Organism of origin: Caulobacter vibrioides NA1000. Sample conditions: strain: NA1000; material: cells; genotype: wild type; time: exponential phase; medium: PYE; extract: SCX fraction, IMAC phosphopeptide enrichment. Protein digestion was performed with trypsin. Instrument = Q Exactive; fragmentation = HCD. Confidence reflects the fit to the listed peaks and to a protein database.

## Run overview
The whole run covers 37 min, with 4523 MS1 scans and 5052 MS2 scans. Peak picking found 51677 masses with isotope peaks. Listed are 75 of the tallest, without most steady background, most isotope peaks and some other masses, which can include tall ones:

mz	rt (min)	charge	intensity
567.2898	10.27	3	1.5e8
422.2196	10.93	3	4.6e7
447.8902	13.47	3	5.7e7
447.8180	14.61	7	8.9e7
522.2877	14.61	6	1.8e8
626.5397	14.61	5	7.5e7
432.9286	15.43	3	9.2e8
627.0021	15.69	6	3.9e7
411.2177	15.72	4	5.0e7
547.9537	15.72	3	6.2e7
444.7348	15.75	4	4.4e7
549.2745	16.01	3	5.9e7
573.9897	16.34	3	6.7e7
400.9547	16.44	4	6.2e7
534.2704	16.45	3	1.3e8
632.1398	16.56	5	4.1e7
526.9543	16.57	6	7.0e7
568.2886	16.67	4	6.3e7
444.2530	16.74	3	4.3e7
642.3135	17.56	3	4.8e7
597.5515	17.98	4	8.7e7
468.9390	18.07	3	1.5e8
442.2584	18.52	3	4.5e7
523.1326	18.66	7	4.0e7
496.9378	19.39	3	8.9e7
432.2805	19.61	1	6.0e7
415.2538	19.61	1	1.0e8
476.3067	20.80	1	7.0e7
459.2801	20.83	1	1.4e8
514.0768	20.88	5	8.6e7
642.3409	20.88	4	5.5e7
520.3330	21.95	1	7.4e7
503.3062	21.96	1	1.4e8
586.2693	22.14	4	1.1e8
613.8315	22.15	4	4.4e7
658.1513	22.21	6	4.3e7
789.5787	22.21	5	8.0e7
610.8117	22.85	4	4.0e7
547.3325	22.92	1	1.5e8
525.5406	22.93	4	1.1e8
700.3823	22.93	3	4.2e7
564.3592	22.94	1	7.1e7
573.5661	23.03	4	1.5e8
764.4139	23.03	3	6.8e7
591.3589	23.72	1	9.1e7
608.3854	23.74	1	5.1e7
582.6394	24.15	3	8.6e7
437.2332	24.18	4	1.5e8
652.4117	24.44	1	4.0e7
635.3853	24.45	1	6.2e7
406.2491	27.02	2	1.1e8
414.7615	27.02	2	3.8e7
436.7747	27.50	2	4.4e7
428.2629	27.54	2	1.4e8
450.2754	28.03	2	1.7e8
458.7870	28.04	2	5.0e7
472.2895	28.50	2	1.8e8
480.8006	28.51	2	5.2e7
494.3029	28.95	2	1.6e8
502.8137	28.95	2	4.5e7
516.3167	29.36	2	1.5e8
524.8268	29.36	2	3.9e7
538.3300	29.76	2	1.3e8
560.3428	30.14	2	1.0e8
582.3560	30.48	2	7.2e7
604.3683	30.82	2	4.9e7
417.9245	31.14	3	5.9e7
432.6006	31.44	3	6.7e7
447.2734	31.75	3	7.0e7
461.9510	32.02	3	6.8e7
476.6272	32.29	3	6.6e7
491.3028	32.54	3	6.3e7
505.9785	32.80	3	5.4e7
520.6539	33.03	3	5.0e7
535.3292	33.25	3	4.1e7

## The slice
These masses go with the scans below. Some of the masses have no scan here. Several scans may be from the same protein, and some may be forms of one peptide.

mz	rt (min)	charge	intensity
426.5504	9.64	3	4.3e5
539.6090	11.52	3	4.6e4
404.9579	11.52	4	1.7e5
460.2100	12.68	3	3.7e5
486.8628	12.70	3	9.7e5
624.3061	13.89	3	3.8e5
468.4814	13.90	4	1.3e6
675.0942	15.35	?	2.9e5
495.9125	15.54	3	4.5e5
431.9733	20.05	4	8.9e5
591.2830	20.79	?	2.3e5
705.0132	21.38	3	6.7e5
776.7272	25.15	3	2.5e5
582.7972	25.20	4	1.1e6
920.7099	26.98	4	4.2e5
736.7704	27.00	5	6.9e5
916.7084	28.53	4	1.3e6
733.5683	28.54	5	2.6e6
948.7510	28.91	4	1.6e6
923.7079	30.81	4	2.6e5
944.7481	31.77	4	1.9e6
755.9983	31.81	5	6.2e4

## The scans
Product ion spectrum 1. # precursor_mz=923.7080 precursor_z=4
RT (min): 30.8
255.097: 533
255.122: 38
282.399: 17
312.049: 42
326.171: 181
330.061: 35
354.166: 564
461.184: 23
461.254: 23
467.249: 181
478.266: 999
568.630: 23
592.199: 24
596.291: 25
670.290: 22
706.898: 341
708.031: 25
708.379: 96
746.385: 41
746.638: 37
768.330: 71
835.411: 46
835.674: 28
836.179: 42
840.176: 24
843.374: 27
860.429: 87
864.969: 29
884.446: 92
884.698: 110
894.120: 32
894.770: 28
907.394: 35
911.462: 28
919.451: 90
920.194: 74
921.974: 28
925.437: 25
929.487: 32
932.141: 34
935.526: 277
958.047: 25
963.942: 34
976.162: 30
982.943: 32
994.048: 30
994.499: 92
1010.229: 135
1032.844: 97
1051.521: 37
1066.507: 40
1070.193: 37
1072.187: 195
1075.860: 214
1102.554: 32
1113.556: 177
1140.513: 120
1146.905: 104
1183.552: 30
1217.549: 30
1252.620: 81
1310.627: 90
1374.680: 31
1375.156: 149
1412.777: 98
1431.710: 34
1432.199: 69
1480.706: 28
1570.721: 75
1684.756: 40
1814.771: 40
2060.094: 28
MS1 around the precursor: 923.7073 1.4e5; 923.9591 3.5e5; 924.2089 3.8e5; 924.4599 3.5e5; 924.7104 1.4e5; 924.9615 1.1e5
Ranked matches:
1) [+27.9949]-EPVLEDGMLTWRDGAHESLDPAIVRPVSDPFSK - 40%
2) none of these - 60%
Assigned peaks: {"y4": 478.266, "y13": 1412.777, "y13^2": 706.898, "y20^3": 708.031, "y23^3": 860.429, "y24^3": 894.120, "y27^3": 994.499, "y28^3": 1032.844, "y29^3": 1075.860, "y30^3": 1113.556, "y30^4": 835.411, "y32^4": 884.446, "b2": 255.097, "b3": 354.166, "b4": 467.249, "b5": 596.291, "b13": 1570.721, "b17^2": 982.943, "b20^2": 1140.513, "b29^3": 1072.187, "a3": 326.171, "prec-17^4": 919.451, "y32^4 isotope": 884.698}

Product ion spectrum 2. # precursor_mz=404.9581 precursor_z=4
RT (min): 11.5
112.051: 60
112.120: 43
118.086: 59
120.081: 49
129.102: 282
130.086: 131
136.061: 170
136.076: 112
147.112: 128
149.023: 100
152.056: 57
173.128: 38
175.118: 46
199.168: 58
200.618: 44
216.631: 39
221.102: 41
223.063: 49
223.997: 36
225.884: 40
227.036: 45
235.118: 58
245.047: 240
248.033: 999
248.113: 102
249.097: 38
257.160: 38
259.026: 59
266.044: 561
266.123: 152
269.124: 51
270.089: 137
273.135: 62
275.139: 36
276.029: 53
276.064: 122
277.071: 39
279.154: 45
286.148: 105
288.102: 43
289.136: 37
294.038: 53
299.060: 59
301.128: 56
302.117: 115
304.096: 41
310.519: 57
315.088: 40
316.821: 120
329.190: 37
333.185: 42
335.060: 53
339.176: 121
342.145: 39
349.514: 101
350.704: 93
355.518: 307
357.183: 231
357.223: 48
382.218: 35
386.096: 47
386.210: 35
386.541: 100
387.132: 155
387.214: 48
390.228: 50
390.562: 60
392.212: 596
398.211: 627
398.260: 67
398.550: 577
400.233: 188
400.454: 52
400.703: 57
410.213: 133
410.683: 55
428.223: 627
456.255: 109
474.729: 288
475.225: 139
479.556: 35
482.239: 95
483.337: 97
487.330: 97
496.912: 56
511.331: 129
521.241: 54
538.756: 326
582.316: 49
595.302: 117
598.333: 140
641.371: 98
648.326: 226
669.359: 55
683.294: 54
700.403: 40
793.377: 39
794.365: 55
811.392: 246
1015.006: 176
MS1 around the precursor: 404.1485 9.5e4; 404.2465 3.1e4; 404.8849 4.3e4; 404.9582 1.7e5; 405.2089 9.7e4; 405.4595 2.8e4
Ranked matches:
1) ERAALGAHYTDREK - 99%
Assigned peaks: {"y1": 147.112, "y3^2": 216.631, "y5": 648.326, "y6": 811.392, "y7^2": 474.729, "y7^3": 316.821, "y9^2": 538.756, "y10^2": 595.302, "b2": 286.148, "b3": 357.183, "b4": 428.223, "b6": 598.333, "b7": 669.359, "y1-18": 129.102, "y1-17": 130.086, "y6-18": 793.377, "y6-17": 794.365, "b2-17": 269.124, "b3-18": 339.176, "b4-18": 410.213, "a3": 329.190, "a7": 641.371, "prec-18^4": 400.454, "prec-17^4": 400.703, "internal GAH": 266.123, "imm Y": 136.076}

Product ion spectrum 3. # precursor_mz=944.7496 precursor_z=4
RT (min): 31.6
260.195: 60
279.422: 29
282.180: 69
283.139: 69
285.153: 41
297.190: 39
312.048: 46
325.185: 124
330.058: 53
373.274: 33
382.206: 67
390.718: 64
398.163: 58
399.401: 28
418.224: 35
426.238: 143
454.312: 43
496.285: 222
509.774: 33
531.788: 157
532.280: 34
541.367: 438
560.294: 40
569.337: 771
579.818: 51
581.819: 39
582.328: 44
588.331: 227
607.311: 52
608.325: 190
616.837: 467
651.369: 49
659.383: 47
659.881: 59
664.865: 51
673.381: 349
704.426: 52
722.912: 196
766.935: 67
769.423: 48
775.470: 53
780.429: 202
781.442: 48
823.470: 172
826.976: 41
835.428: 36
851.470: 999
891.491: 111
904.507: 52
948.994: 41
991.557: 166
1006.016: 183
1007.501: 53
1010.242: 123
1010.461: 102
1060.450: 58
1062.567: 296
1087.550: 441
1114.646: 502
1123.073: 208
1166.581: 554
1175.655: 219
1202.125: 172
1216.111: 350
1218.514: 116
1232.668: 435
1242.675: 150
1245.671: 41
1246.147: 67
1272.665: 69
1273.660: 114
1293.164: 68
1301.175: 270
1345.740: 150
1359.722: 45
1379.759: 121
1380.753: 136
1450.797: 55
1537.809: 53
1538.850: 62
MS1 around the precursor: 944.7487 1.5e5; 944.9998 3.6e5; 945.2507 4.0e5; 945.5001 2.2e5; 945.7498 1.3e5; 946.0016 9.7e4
Ranked matches:
1) LRALDPNAPNIGIVSAYNDMLSAHQPLEAYPALIK - 99%
Assigned peaks: {"y2": 260.195, "y3": 373.274, "y5": 541.367, "y6": 704.426, "y7": 775.470, "y8": 904.507, "y10": 1114.646, "y12": 1379.759, "y13": 1450.797, "y14": 1537.809, "y14^2": 769.423, "y16^2": 891.491, "y17^2": 948.994, "y18^2": 1006.016, "y19^2": 1087.550, "y20^2": 1123.073, "y21^2": 1166.581, "y22^2": 1216.111, "y23^2": 1272.665, "y24^2": 1301.175, "b4": 454.312, "b5": 569.337, "b7": 780.429, "b7^2": 390.718, "b8": 851.470, "b8^2": 426.238, "b10": 1062.567, "b10^2": 531.788, "b11": 1175.655, "b11^2": 588.331, "b12": 1232.668, "b12^2": 616.837, "b13": 1345.740, "b13^2": 673.381, "b14^2": 722.912, "b6-17^2": 325.185, "b7-17^2": 382.206, "b11-17^2": 579.818, "b12-17^2": 608.325, "b13-17^2": 664.865, "a8": 823.470, "internal PAL": 282.180, "internal PNA": 283.139, "internal NIG": 285.153, "internal DPNA": 398.163, "y12 isotope": 1380.753}

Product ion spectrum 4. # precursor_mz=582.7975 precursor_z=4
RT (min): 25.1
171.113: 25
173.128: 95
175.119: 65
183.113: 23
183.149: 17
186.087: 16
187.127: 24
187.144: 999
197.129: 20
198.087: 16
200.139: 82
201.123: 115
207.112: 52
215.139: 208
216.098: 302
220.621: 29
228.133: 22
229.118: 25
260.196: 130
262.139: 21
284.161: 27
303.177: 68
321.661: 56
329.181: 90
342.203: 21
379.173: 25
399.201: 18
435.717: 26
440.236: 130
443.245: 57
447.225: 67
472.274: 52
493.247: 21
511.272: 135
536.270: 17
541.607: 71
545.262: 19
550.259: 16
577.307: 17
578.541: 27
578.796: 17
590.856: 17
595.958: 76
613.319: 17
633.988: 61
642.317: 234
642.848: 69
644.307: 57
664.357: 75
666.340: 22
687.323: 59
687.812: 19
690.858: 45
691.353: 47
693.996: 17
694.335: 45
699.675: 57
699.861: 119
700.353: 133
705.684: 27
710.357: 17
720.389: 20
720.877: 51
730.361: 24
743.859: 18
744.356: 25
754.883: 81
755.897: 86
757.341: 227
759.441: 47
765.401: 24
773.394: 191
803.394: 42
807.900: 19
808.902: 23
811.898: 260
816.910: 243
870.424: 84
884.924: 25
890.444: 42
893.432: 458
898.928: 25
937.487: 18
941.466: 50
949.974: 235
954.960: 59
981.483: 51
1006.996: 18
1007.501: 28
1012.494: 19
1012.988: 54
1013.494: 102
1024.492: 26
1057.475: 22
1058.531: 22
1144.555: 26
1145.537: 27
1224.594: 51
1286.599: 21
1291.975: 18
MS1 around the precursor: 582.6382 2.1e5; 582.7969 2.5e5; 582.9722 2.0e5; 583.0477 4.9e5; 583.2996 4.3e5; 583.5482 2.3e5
Ranked matches:
1) TLTNLYNQRPAWLDMAHQR - 99%
Assigned peaks: {"y1": 175.119, "y2": 303.177, "y3": 440.236, "y3^2": 220.621, "y4": 511.272, "y5": 642.317, "y5^2": 321.661, "y6": 757.341, "y6^2": 379.173, "y7": 870.424, "y7^2": 435.717, "y10": 1224.594, "y12^2": 754.883, "y13^2": 811.898, "y13^3": 541.607, "y14^2": 893.432, "y14^3": 595.958, "y15^2": 949.974, "y16^2": 1006.996, "b2": 215.139, "b17^2": 1013.494, "y14-17^2": 884.924, "y15-17^2": 941.466, "b2-18": 197.129, "b7-17": 803.394, "b12-18^2": 720.877, "a2": 187.144, "prec-17^4": 578.541, "internal TN-18": 198.087, "internal NL-28": 200.139, "internal LD-28": 201.123, "internal TN": 216.098, "internal NL": 228.133, "internal LD": 229.118, "internal LTN": 329.181, "prec-17^4 isotope": 578.796, "y16^2 isotope": 1007.501}

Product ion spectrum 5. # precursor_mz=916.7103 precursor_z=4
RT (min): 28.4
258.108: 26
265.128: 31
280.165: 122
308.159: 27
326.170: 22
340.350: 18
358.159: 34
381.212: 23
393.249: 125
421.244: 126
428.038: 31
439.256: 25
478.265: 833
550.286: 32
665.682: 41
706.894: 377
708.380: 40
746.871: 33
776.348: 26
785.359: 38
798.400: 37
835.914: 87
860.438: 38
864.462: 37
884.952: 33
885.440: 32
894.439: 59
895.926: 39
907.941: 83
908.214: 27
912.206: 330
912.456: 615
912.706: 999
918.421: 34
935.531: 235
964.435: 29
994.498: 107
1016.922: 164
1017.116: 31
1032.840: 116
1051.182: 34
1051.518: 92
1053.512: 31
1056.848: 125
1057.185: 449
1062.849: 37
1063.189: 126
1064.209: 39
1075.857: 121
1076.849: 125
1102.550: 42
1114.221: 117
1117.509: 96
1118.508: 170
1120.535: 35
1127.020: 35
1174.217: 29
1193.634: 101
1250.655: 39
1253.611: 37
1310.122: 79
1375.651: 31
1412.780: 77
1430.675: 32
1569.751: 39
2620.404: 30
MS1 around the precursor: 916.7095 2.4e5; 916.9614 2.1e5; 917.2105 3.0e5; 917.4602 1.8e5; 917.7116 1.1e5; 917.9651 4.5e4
Ranked matches:
1) EPVLEDGMLTWRDGAHESLDPAIVRPVSDPFSK - 90%
Assigned peaks: {"y3": 381.212, "y4": 478.265, "y13": 1412.780, "y13^2": 706.894, "y16^2": 864.462, "y22^3": 798.400, "y23^3": 860.438, "y27^3": 994.498, "y28^3": 1032.840, "y29^3": 1075.857, "b3": 326.170, "b4": 439.256, "b29^3": 1062.849, "b3-18": 308.159, "b4-18": 421.244, "b5-18": 550.286, "b20-18^2": 1117.509, "prec-18^4": 912.206, "prec-17^4": 912.456, "internal LED": 358.159, "prec-17^4 isotope": 912.706, "b29^3 isotope": 1063.189}

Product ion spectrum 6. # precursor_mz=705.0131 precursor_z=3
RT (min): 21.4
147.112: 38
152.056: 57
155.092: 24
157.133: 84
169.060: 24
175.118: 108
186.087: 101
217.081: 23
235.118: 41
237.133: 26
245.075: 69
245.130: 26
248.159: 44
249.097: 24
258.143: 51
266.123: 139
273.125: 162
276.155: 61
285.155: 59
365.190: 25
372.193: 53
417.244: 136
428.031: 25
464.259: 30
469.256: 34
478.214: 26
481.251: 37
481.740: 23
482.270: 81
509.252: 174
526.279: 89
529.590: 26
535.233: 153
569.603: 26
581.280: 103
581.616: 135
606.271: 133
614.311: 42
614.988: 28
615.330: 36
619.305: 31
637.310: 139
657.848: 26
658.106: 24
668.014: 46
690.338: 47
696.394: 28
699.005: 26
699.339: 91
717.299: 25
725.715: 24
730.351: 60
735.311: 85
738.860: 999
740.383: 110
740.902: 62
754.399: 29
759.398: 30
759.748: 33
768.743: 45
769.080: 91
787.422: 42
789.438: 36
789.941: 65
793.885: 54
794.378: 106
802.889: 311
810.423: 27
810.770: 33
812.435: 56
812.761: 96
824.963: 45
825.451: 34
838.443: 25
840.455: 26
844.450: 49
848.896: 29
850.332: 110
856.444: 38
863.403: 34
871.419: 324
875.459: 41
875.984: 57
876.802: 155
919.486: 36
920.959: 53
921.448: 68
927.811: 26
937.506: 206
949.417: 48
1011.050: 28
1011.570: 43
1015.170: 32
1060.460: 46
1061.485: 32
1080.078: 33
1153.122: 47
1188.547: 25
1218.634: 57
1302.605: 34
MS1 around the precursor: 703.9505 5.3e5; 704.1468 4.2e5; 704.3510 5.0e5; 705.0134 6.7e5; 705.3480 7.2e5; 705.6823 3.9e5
Ranked matches:
1) [+27.9949]-IMVHQPSGGFRGQASDIER - 40%
2) none of these - 60%
Assigned peaks: {"y1": 175.118, "y3": 417.244, "y5": 619.305, "y6": 690.338, "y14^2": 738.860, "y15^2": 802.889, "y16^2": 871.419, "y17^2": 920.959, "b2": 273.125, "b3": 372.193, "b4": 509.252, "b5": 637.310, "b16^2": 848.896, "y10-17^2": 581.280, "y14-17^2": 730.351, "y15-18^2": 793.885, "y15-17^2": 794.378, "a2": 245.130, "prec-18^3": 699.005, "prec-17^3": 699.339, "internal GQ": 186.087, "internal VH": 237.133, "internal HQ": 266.123, "internal VHQ": 365.190}

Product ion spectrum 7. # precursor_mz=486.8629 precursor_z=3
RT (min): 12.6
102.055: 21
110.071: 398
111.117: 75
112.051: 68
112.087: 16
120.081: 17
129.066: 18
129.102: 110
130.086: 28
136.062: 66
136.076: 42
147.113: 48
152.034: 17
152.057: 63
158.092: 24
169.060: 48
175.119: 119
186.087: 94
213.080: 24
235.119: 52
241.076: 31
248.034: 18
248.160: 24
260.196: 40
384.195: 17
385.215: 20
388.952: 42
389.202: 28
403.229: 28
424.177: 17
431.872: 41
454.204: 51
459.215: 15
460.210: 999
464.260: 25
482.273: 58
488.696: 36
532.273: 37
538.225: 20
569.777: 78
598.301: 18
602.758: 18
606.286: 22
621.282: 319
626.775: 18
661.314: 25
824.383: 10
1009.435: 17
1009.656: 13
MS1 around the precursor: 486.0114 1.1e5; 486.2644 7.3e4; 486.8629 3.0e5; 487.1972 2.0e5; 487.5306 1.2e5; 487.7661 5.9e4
Ranked matches:
1) HCGRTY[+79.9663]EEVER - 60%
2) HCGRT[+79.9663]YEEVER - 20%
3) none of these - 20%
Assigned peaks (best match): {"y1": 175.119, "y3": 403.229, "y4": 532.273, "y5": 661.314, "b2": 241.076, "y1-17": 158.092, "y3-18": 385.215, "b5-17": 538.225, "a2": 213.080, "imm E": 102.055, "imm H": 110.071, "imm R-17": 112.087, "imm Y": 136.076}

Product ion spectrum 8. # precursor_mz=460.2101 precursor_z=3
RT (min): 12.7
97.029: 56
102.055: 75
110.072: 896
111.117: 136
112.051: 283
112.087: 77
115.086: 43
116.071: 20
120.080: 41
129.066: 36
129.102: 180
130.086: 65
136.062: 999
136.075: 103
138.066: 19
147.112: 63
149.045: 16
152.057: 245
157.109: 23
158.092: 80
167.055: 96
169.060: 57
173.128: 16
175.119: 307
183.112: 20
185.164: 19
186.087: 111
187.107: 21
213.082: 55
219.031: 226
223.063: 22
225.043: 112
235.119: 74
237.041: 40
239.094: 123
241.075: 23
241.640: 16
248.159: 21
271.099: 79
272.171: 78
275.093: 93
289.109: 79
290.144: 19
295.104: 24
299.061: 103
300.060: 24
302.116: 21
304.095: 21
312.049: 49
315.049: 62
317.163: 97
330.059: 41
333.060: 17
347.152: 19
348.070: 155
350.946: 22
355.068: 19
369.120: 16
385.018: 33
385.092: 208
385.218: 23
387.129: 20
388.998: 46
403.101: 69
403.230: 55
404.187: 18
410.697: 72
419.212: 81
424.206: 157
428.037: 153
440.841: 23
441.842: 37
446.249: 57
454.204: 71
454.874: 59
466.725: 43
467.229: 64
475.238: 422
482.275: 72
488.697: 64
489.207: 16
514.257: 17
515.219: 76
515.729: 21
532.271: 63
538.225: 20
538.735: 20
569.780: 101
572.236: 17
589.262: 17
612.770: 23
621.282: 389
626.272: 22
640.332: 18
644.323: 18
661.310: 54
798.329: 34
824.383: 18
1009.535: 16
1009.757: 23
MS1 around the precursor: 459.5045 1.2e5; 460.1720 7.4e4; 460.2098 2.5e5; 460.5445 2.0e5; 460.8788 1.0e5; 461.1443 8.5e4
Ranked matches:
1) HCGRTYEEVER - 99%
Assigned peaks: {"y1": 175.119, "y3": 403.230, "y4": 532.271, "y5": 661.310, "y6": 824.383, "y9^2": 569.780, "y10^2": 621.282, "b2": 241.075, "b4": 454.204, "b8^2": 488.697, "b9^2": 538.225, "y1-18": 157.109, "y1-17": 158.092, "y3-18": 385.218, "y4-18": 514.257, "y6-17^2": 404.187, "y10-17^2": 612.770, "b2-18": 223.063, "a2": 213.082, "imm E": 102.055, "imm H": 110.072, "imm R-17": 112.087, "imm Y": 136.075}

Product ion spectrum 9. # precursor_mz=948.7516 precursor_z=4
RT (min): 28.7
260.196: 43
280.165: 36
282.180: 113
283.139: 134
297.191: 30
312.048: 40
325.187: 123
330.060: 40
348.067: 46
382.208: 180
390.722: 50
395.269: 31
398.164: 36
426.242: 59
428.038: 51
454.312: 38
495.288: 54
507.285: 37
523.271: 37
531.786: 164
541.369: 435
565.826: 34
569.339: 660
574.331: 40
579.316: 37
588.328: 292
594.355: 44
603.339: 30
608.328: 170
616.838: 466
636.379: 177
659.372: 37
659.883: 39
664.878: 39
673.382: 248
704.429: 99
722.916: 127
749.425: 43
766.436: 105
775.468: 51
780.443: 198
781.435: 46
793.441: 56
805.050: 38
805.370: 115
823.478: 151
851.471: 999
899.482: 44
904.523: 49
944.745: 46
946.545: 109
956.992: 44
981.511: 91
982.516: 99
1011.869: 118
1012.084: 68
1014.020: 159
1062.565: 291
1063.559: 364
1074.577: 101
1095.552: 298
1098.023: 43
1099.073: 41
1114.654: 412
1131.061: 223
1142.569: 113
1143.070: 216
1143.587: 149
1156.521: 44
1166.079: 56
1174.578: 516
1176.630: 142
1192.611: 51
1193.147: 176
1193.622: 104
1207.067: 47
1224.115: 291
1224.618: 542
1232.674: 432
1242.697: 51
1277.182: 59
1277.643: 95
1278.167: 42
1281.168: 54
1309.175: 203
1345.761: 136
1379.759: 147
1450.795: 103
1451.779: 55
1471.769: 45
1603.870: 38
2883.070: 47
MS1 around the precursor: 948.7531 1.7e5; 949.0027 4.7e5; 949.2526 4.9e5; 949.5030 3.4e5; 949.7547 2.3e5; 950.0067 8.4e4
Against scan 3, this peptide measures about 16.01 Da heavier. The peaks in common include that scan's y2, y5, y6, y7, y8, y10, y12 and y13. Shifted by that mass, divided by the ion's charge: scan 3's y16^2 to 899.482, y17^2 to 956.992, y18^2 to 1014.020, y19^2 to 1095.552, y20^2 to 1131.061.
Ranked matches:
1) LRALDPNAPNIGIVSAYNDM[+15.9949]LSAHQPLEAYPALIK - 99%
Assigned peaks: {"y2": 260.196, "y5": 541.369, "y6": 704.429, "y7": 775.468, "y8": 904.523, "y10": 1114.654, "y11": 1242.697, "y12": 1379.759, "y13": 1450.795, "y16^2": 899.482, "y17^2": 956.992, "y18^2": 1014.020, "y19^2": 1095.552, "y20^2": 1131.061, "y21^2": 1174.578, "y22^2": 1224.115, "y24^2": 1309.175, "b4": 454.312, "b5": 569.339, "b7": 780.443, "b7^2": 390.722, "b8": 851.471, "b8^2": 426.242, "b10": 1062.565, "b10^2": 531.786, "b11^2": 588.328, "b12": 1232.674, "b12^2": 616.838, "b13": 1345.761, "b13^2": 673.382, "b14^2": 722.916, "b15^2": 766.436, "y20-64^2": 1099.073, "y21-17^2": 1166.079, "b6-17^2": 325.187, "b7-17^2": 382.208, "b10-17^2": 523.271, "b11-18^2": 579.316, "b12-17^2": 608.328, "b13-17^2": 664.878, "b16-17^2": 793.441, "a8": 823.478, "internal PAL": 282.180, "internal PNA": 283.139, "internal DPNA": 398.164, "internal PNIGI": 495.288, "b10 isotope": 1063.559, "y22^2 isotope": 1224.618}

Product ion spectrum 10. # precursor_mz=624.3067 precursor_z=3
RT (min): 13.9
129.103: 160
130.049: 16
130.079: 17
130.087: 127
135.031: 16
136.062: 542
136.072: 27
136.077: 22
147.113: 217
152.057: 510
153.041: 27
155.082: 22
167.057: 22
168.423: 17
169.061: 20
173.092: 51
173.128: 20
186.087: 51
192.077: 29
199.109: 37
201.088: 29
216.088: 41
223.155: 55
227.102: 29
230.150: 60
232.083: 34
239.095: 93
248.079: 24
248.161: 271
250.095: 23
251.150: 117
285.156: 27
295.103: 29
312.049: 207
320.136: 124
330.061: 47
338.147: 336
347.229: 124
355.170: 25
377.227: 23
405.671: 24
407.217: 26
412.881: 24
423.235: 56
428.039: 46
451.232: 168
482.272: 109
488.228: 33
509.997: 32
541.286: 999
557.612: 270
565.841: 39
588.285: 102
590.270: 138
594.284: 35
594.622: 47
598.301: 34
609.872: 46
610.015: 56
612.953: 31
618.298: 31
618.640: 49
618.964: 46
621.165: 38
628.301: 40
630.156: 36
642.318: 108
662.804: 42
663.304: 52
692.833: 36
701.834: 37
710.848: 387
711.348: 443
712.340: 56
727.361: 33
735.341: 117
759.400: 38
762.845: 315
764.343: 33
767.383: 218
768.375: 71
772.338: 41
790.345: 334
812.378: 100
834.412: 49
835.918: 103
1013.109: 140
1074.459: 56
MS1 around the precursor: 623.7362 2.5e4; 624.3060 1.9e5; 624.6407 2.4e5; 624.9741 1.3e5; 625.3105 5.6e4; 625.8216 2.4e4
Ranked matches:
1) AEHLHSDFRGASTDVTK - 99%
Assigned peaks: {"y1": 147.113, "y2": 248.161, "y3": 347.229, "y10^2": 541.286, "y12^2": 642.318, "y13^2": 710.848, "y14^2": 767.383, "y15^2": 835.918, "y15^3": 557.612, "b2": 201.088, "b3": 338.147, "b4": 451.232, "b5": 588.285, "b7": 790.345, "b14^2": 762.845, "b15^2": 812.378, "y1-18": 129.103, "y1-17": 130.087, "y2-18": 230.150, "y13-18^2": 701.834, "b3-18": 320.136, "b7-18": 772.338, "a2": 173.092, "a4": 423.235, "prec-18^3": 618.298, "prec-17^3": 618.640, "internal HL-28": 223.155, "internal HL": 251.150, "y13^2 isotope": 711.348}

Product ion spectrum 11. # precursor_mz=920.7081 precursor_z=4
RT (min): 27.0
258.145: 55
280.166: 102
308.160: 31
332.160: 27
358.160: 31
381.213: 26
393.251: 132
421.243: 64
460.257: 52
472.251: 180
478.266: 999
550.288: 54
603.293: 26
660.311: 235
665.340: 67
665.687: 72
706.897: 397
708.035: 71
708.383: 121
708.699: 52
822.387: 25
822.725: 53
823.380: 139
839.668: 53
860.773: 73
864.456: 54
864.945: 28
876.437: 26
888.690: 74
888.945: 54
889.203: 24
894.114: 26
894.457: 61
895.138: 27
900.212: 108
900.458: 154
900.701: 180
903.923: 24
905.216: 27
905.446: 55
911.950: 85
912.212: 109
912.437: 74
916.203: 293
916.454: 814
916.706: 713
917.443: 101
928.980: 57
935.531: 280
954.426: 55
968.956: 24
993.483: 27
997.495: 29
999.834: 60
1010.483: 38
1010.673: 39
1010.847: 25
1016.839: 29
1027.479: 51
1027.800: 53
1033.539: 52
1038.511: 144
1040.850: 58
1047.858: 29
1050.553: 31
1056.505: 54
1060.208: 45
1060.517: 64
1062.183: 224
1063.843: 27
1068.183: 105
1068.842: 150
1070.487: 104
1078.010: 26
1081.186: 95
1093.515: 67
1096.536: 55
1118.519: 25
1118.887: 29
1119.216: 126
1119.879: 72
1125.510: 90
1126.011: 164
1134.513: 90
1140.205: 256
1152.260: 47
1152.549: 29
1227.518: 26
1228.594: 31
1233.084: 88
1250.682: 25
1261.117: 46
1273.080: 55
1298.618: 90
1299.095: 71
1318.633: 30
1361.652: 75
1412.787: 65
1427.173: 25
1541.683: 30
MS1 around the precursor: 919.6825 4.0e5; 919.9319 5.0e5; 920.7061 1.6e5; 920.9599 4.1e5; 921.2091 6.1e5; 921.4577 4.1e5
Against scan 5, the neutral mass is about 15.99 Da heavier. Recurring here: scan 5's y3, y4, y13, y13^2 and y16^2. Shifted by that mass, divided by the ion's charge: scan 5's b29^3 to 1068.183, y27^3 to 999.834, y29^3 to 1081.186.
Ranked matches:
1) EPVLEDGM[+15.9949]LTWRDGAHESLDPAIVRPVSDPFSK - 90%
Assigned peaks: {"y3": 381.213, "y4": 478.266, "y8": 876.437, "y13": 1412.787, "y13^2": 706.897, "y16^2": 864.456, "y17^2": 928.980, "y18^3": 665.340, "y20^3": 708.035, "y24^3": 894.114, "y27^3": 999.834, "y29^3": 1081.186, "y30^3": 1118.887, "b20^2": 1134.513, "b29^3": 1068.183, "y4-18": 460.257, "b3-18": 308.160, "b4-18": 421.243, "b5-18": 550.288, "b13-17": 1541.683, "b20-18^2": 1125.510, "b20-17^2": 1126.011, "prec-18^4": 916.203, "prec-17^4": 916.454, "internal PFS": 332.160, "internal LED": 358.160, "prec-17^4 isotope": 916.706}
Apparently also in the isolation window: TGVPIEGPHKDDQFWIDRIQDSGEMYGMPEAR/4 at m/z 919.43, with b3 258.145, y4 472.251, y5 603.293, y6 660.311, y7 823.380, y11 1227.518

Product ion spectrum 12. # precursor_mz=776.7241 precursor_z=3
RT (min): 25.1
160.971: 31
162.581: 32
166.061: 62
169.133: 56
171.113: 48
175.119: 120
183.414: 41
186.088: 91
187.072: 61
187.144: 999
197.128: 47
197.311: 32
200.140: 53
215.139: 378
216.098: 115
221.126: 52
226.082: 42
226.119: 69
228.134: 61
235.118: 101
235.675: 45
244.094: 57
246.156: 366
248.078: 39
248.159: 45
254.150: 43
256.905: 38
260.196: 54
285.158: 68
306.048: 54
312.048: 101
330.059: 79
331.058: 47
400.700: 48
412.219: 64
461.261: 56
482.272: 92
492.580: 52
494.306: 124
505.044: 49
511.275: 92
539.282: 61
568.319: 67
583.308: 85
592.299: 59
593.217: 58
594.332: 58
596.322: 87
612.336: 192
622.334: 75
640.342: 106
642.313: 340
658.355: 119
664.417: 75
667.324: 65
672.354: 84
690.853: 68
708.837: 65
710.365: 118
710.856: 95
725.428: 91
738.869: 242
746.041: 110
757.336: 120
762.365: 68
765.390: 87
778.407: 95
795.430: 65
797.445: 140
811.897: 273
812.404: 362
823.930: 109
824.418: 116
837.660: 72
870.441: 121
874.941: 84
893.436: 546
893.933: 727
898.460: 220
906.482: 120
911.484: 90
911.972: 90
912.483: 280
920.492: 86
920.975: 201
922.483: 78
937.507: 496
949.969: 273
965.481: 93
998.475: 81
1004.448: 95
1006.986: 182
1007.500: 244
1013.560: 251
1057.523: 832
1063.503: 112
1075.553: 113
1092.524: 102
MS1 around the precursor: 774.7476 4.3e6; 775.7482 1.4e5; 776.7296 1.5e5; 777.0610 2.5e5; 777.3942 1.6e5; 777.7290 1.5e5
Same neutral mass as scan 4, in a different charge state and at about the same time. The peaks in common include that scan's y4, y5, y6, y7, y13^2, y14^2, y15^2 and y16^2.
Ranked matches:
1) TLTNLYNQRPAWLDMAHQR - 99%
Assigned peaks: {"y1": 175.119, "y4": 511.275, "y5": 642.313, "y6": 757.336, "y7": 870.441, "y11^2": 690.853, "y13^2": 811.897, "y14^2": 893.436, "y15^2": 949.969, "y16^2": 1006.986, "y17^2": 1057.523, "b2": 215.139, "y16-17^2": 998.475, "b2-18": 197.128, "b4-18": 412.219, "a2": 187.144, "y13^2 isotope": 812.404, "y14^2 isotope": 893.933}

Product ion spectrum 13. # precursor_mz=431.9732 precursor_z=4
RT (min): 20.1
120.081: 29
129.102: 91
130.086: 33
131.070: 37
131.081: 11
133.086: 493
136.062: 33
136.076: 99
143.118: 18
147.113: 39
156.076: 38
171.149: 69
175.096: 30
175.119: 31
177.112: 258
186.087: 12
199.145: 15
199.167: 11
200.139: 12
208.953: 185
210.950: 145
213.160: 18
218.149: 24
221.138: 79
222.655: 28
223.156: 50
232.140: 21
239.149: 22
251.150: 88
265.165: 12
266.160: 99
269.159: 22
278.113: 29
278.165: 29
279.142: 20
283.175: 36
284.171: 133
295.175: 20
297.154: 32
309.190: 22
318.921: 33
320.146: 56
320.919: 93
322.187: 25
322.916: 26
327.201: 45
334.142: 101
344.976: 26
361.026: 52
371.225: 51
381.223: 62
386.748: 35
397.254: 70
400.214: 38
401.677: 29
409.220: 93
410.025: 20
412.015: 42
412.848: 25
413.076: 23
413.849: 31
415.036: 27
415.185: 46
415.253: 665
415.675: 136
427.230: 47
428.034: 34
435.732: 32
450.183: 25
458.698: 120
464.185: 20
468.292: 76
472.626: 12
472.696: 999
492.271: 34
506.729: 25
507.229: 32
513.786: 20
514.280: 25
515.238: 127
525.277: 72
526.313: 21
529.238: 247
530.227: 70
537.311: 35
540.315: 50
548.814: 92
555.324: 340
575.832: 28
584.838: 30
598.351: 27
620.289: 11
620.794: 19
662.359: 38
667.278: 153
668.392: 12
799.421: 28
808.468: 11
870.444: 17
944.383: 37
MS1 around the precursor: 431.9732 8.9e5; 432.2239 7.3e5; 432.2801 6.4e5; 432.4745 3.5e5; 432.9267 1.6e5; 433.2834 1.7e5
Ranked matches:
1) DREEHYNLISALHK - 99%
Assigned peaks: {"y1": 147.113, "y2": 284.171, "y3": 397.254, "y4": 468.292, "y5": 555.324, "y5^2": 278.165, "b5": 667.278, "b5^2": 334.142, "b6^2": 415.675, "b7": 944.383, "b7^2": 472.696, "b8^2": 529.238, "y1-18": 129.102, "y1-17": 130.086, "y2-18": 266.160, "y5-18": 537.311, "y5-18^2": 269.159, "b7-17^2": 464.185, "b10-18^2": 620.289, "internal ALH": 322.187, "internal SALH": 409.220, "imm Y": 136.076}

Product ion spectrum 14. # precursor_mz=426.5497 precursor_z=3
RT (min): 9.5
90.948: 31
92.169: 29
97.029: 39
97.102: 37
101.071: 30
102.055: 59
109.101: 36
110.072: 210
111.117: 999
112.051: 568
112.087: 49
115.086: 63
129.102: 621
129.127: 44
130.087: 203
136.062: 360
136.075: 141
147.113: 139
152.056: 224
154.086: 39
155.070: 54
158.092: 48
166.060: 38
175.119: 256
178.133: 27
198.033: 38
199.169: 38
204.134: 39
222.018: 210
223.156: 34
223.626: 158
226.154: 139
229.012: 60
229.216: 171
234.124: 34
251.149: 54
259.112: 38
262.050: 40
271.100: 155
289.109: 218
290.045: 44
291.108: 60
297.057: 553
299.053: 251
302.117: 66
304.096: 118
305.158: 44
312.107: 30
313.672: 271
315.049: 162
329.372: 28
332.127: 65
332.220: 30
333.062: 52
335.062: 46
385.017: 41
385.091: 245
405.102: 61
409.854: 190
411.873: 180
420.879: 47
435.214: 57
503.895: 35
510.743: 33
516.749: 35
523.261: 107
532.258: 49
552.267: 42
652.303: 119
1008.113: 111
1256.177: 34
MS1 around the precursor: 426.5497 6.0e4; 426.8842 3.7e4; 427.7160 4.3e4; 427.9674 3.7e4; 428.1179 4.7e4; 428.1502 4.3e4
Ranked matches:
1) TRRPDENYAR - 90%
Assigned peaks: {"y1": 175.119, "y4": 523.261, "y5": 652.303, "y8^2": 510.743, "b5^2": 313.672, "b7^2": 435.214, "b8^2": 516.749, "b9^2": 552.267, "y1-17": 158.092, "b5-17^2": 305.158, "imm E": 102.055, "imm R-17": 112.087, "imm Y": 136.075}

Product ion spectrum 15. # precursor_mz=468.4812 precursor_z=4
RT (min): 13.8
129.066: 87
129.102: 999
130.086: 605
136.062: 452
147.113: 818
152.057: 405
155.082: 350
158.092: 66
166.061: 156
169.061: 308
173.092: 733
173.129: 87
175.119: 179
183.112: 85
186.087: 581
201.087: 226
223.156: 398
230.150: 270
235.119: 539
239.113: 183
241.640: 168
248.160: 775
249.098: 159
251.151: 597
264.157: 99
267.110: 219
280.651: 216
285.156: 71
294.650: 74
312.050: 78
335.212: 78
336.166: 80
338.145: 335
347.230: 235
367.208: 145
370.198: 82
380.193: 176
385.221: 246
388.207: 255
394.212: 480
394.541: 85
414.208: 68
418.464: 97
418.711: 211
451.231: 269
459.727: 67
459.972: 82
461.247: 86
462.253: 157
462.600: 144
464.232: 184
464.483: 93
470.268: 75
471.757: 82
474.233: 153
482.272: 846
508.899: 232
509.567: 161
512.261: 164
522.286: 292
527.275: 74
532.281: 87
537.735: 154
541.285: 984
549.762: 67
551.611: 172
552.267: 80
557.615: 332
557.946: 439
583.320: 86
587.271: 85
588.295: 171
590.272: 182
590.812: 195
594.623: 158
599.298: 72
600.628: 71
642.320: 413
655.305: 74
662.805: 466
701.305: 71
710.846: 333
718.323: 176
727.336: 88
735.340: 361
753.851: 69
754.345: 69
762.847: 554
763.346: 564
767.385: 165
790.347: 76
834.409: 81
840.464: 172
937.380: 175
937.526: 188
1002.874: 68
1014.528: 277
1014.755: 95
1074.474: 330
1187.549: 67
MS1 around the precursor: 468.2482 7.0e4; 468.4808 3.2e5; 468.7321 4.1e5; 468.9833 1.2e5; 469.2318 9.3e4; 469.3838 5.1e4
Same neutral mass as scan 10, at another charge and at about the same time. The peaks in common include that scan's y1, y2, y3, y10^2, y12^2, y13^2, y14^2 and y15^3.
Ranked matches:
1) AEHLHSDFRGASTDVTK - 99%
Assigned peaks: {"y1": 147.113, "y2": 248.160, "y3": 347.230, "y4": 462.253, "y10^2": 541.285, "y12^2": 642.320, "y13^2": 710.846, "y13^3": 474.233, "y14^2": 767.385, "y15^3": 557.615, "y15^4": 418.464, "y16^3": 600.628, "b2": 201.087, "b3": 338.145, "b4": 451.231, "b5": 588.295, "b5^2": 294.650, "b7": 790.347, "b14^2": 762.847, "b14^3": 508.899, "y1-18": 129.102, "y1-17": 130.086, "y2-18": 230.150, "y10-18^2": 532.281, "a2": 173.092, "internal EHL": 380.193, "internal HLH": 388.207, "y15^3 isotope": 557.946, "b14^2 isotope": 763.346}

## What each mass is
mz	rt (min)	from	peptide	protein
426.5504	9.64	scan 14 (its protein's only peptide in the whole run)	TRRPDENYAR	DUF1800 domain-containing protein (A0A0H3CAT6) (rests on one peptide)
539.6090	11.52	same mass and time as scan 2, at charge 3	ERAALGAHYTDREK	site-specific DNA-methyltransferase (adenine-specific) (A0A0H3C6H9)
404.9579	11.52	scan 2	ERAALGAHYTDREK	site-specific DNA-methyltransferase (adenine-specific) (A0A0H3C6H9)
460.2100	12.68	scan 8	HCGRTYEEVER	clpP
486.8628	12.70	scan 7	HCGRTY[+79.9663]EEVER (uncertain)	clpP, if the peptide is right
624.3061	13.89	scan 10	AEHLHSDFRGASTDVTK	site-specific DNA-methyltransferase (adenine-specific) (A0A0H3C6H9)
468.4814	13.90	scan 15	AEHLHSDFRGASTDVTK	site-specific DNA-methyltransferase (adenine-specific) (A0A0H3C6H9)
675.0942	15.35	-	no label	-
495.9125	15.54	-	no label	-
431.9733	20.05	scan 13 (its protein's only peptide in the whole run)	DREEHYNLISALHK	Replication-associated recombination protein A (A0A0H3C719) (rests on one peptide)
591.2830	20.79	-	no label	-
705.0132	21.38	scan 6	[+27.9949]-IMVHQPSGGFRGQASDIER (only a guess)	clpP, if the peptide is right
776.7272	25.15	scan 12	TLTNLYNQRPAWLDMAHQR	site-specific DNA-methyltransferase (adenine-specific) (A0A0H3C6H9)
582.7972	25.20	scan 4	TLTNLYNQRPAWLDMAHQR	site-specific DNA-methyltransferase (adenine-specific) (A0A0H3C6H9)
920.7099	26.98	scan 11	EPVLEDGM[+15.9949]LTWRDGAHESLDPAIVRPVSDPFSK	edd
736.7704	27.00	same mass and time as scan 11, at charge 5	EPVLEDGM[+15.9949]LTWRDGAHESLDPAIVRPVSDPFSK	edd
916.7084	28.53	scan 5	EPVLEDGMLTWRDGAHESLDPAIVRPVSDPFSK	edd
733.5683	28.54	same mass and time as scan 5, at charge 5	EPVLEDGMLTWRDGAHESLDPAIVRPVSDPFSK	edd
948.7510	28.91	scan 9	LRALDPNAPNIGIVSAYNDM[+15.9949]LSAHQPLEAYPALIK	edd
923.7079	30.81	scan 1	[+27.9949]-EPVLEDGMLTWRDGAHESLDPAIVRPVSDPFSK (only a guess)	edd, if the peptide is right
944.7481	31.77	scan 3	LRALDPNAPNIGIVSAYNDMLSAHQPLEAYPALIK	edd
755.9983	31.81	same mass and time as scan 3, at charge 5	LRALDPNAPNIGIVSAYNDMLSAHQPLEAYPALIK	edd

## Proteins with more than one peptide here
- Scans 2, 4, 10, 12 and 15: 3 peptides of site-specific DNA-methyltransferase (adenine-specific) (CCNA_00869, A0A0H3C6H9). These scans cover residues 299-312, 642-658 and 931-949 of its 985 residues.
- Scans 3, 5, 9 and 11: 2 peptides of Phosphogluconate dehydratase (edd, A0A0H3CB86). These scans cover residues 60-94 and 386-418 of its 602 residues. Scan 1 may belong here too.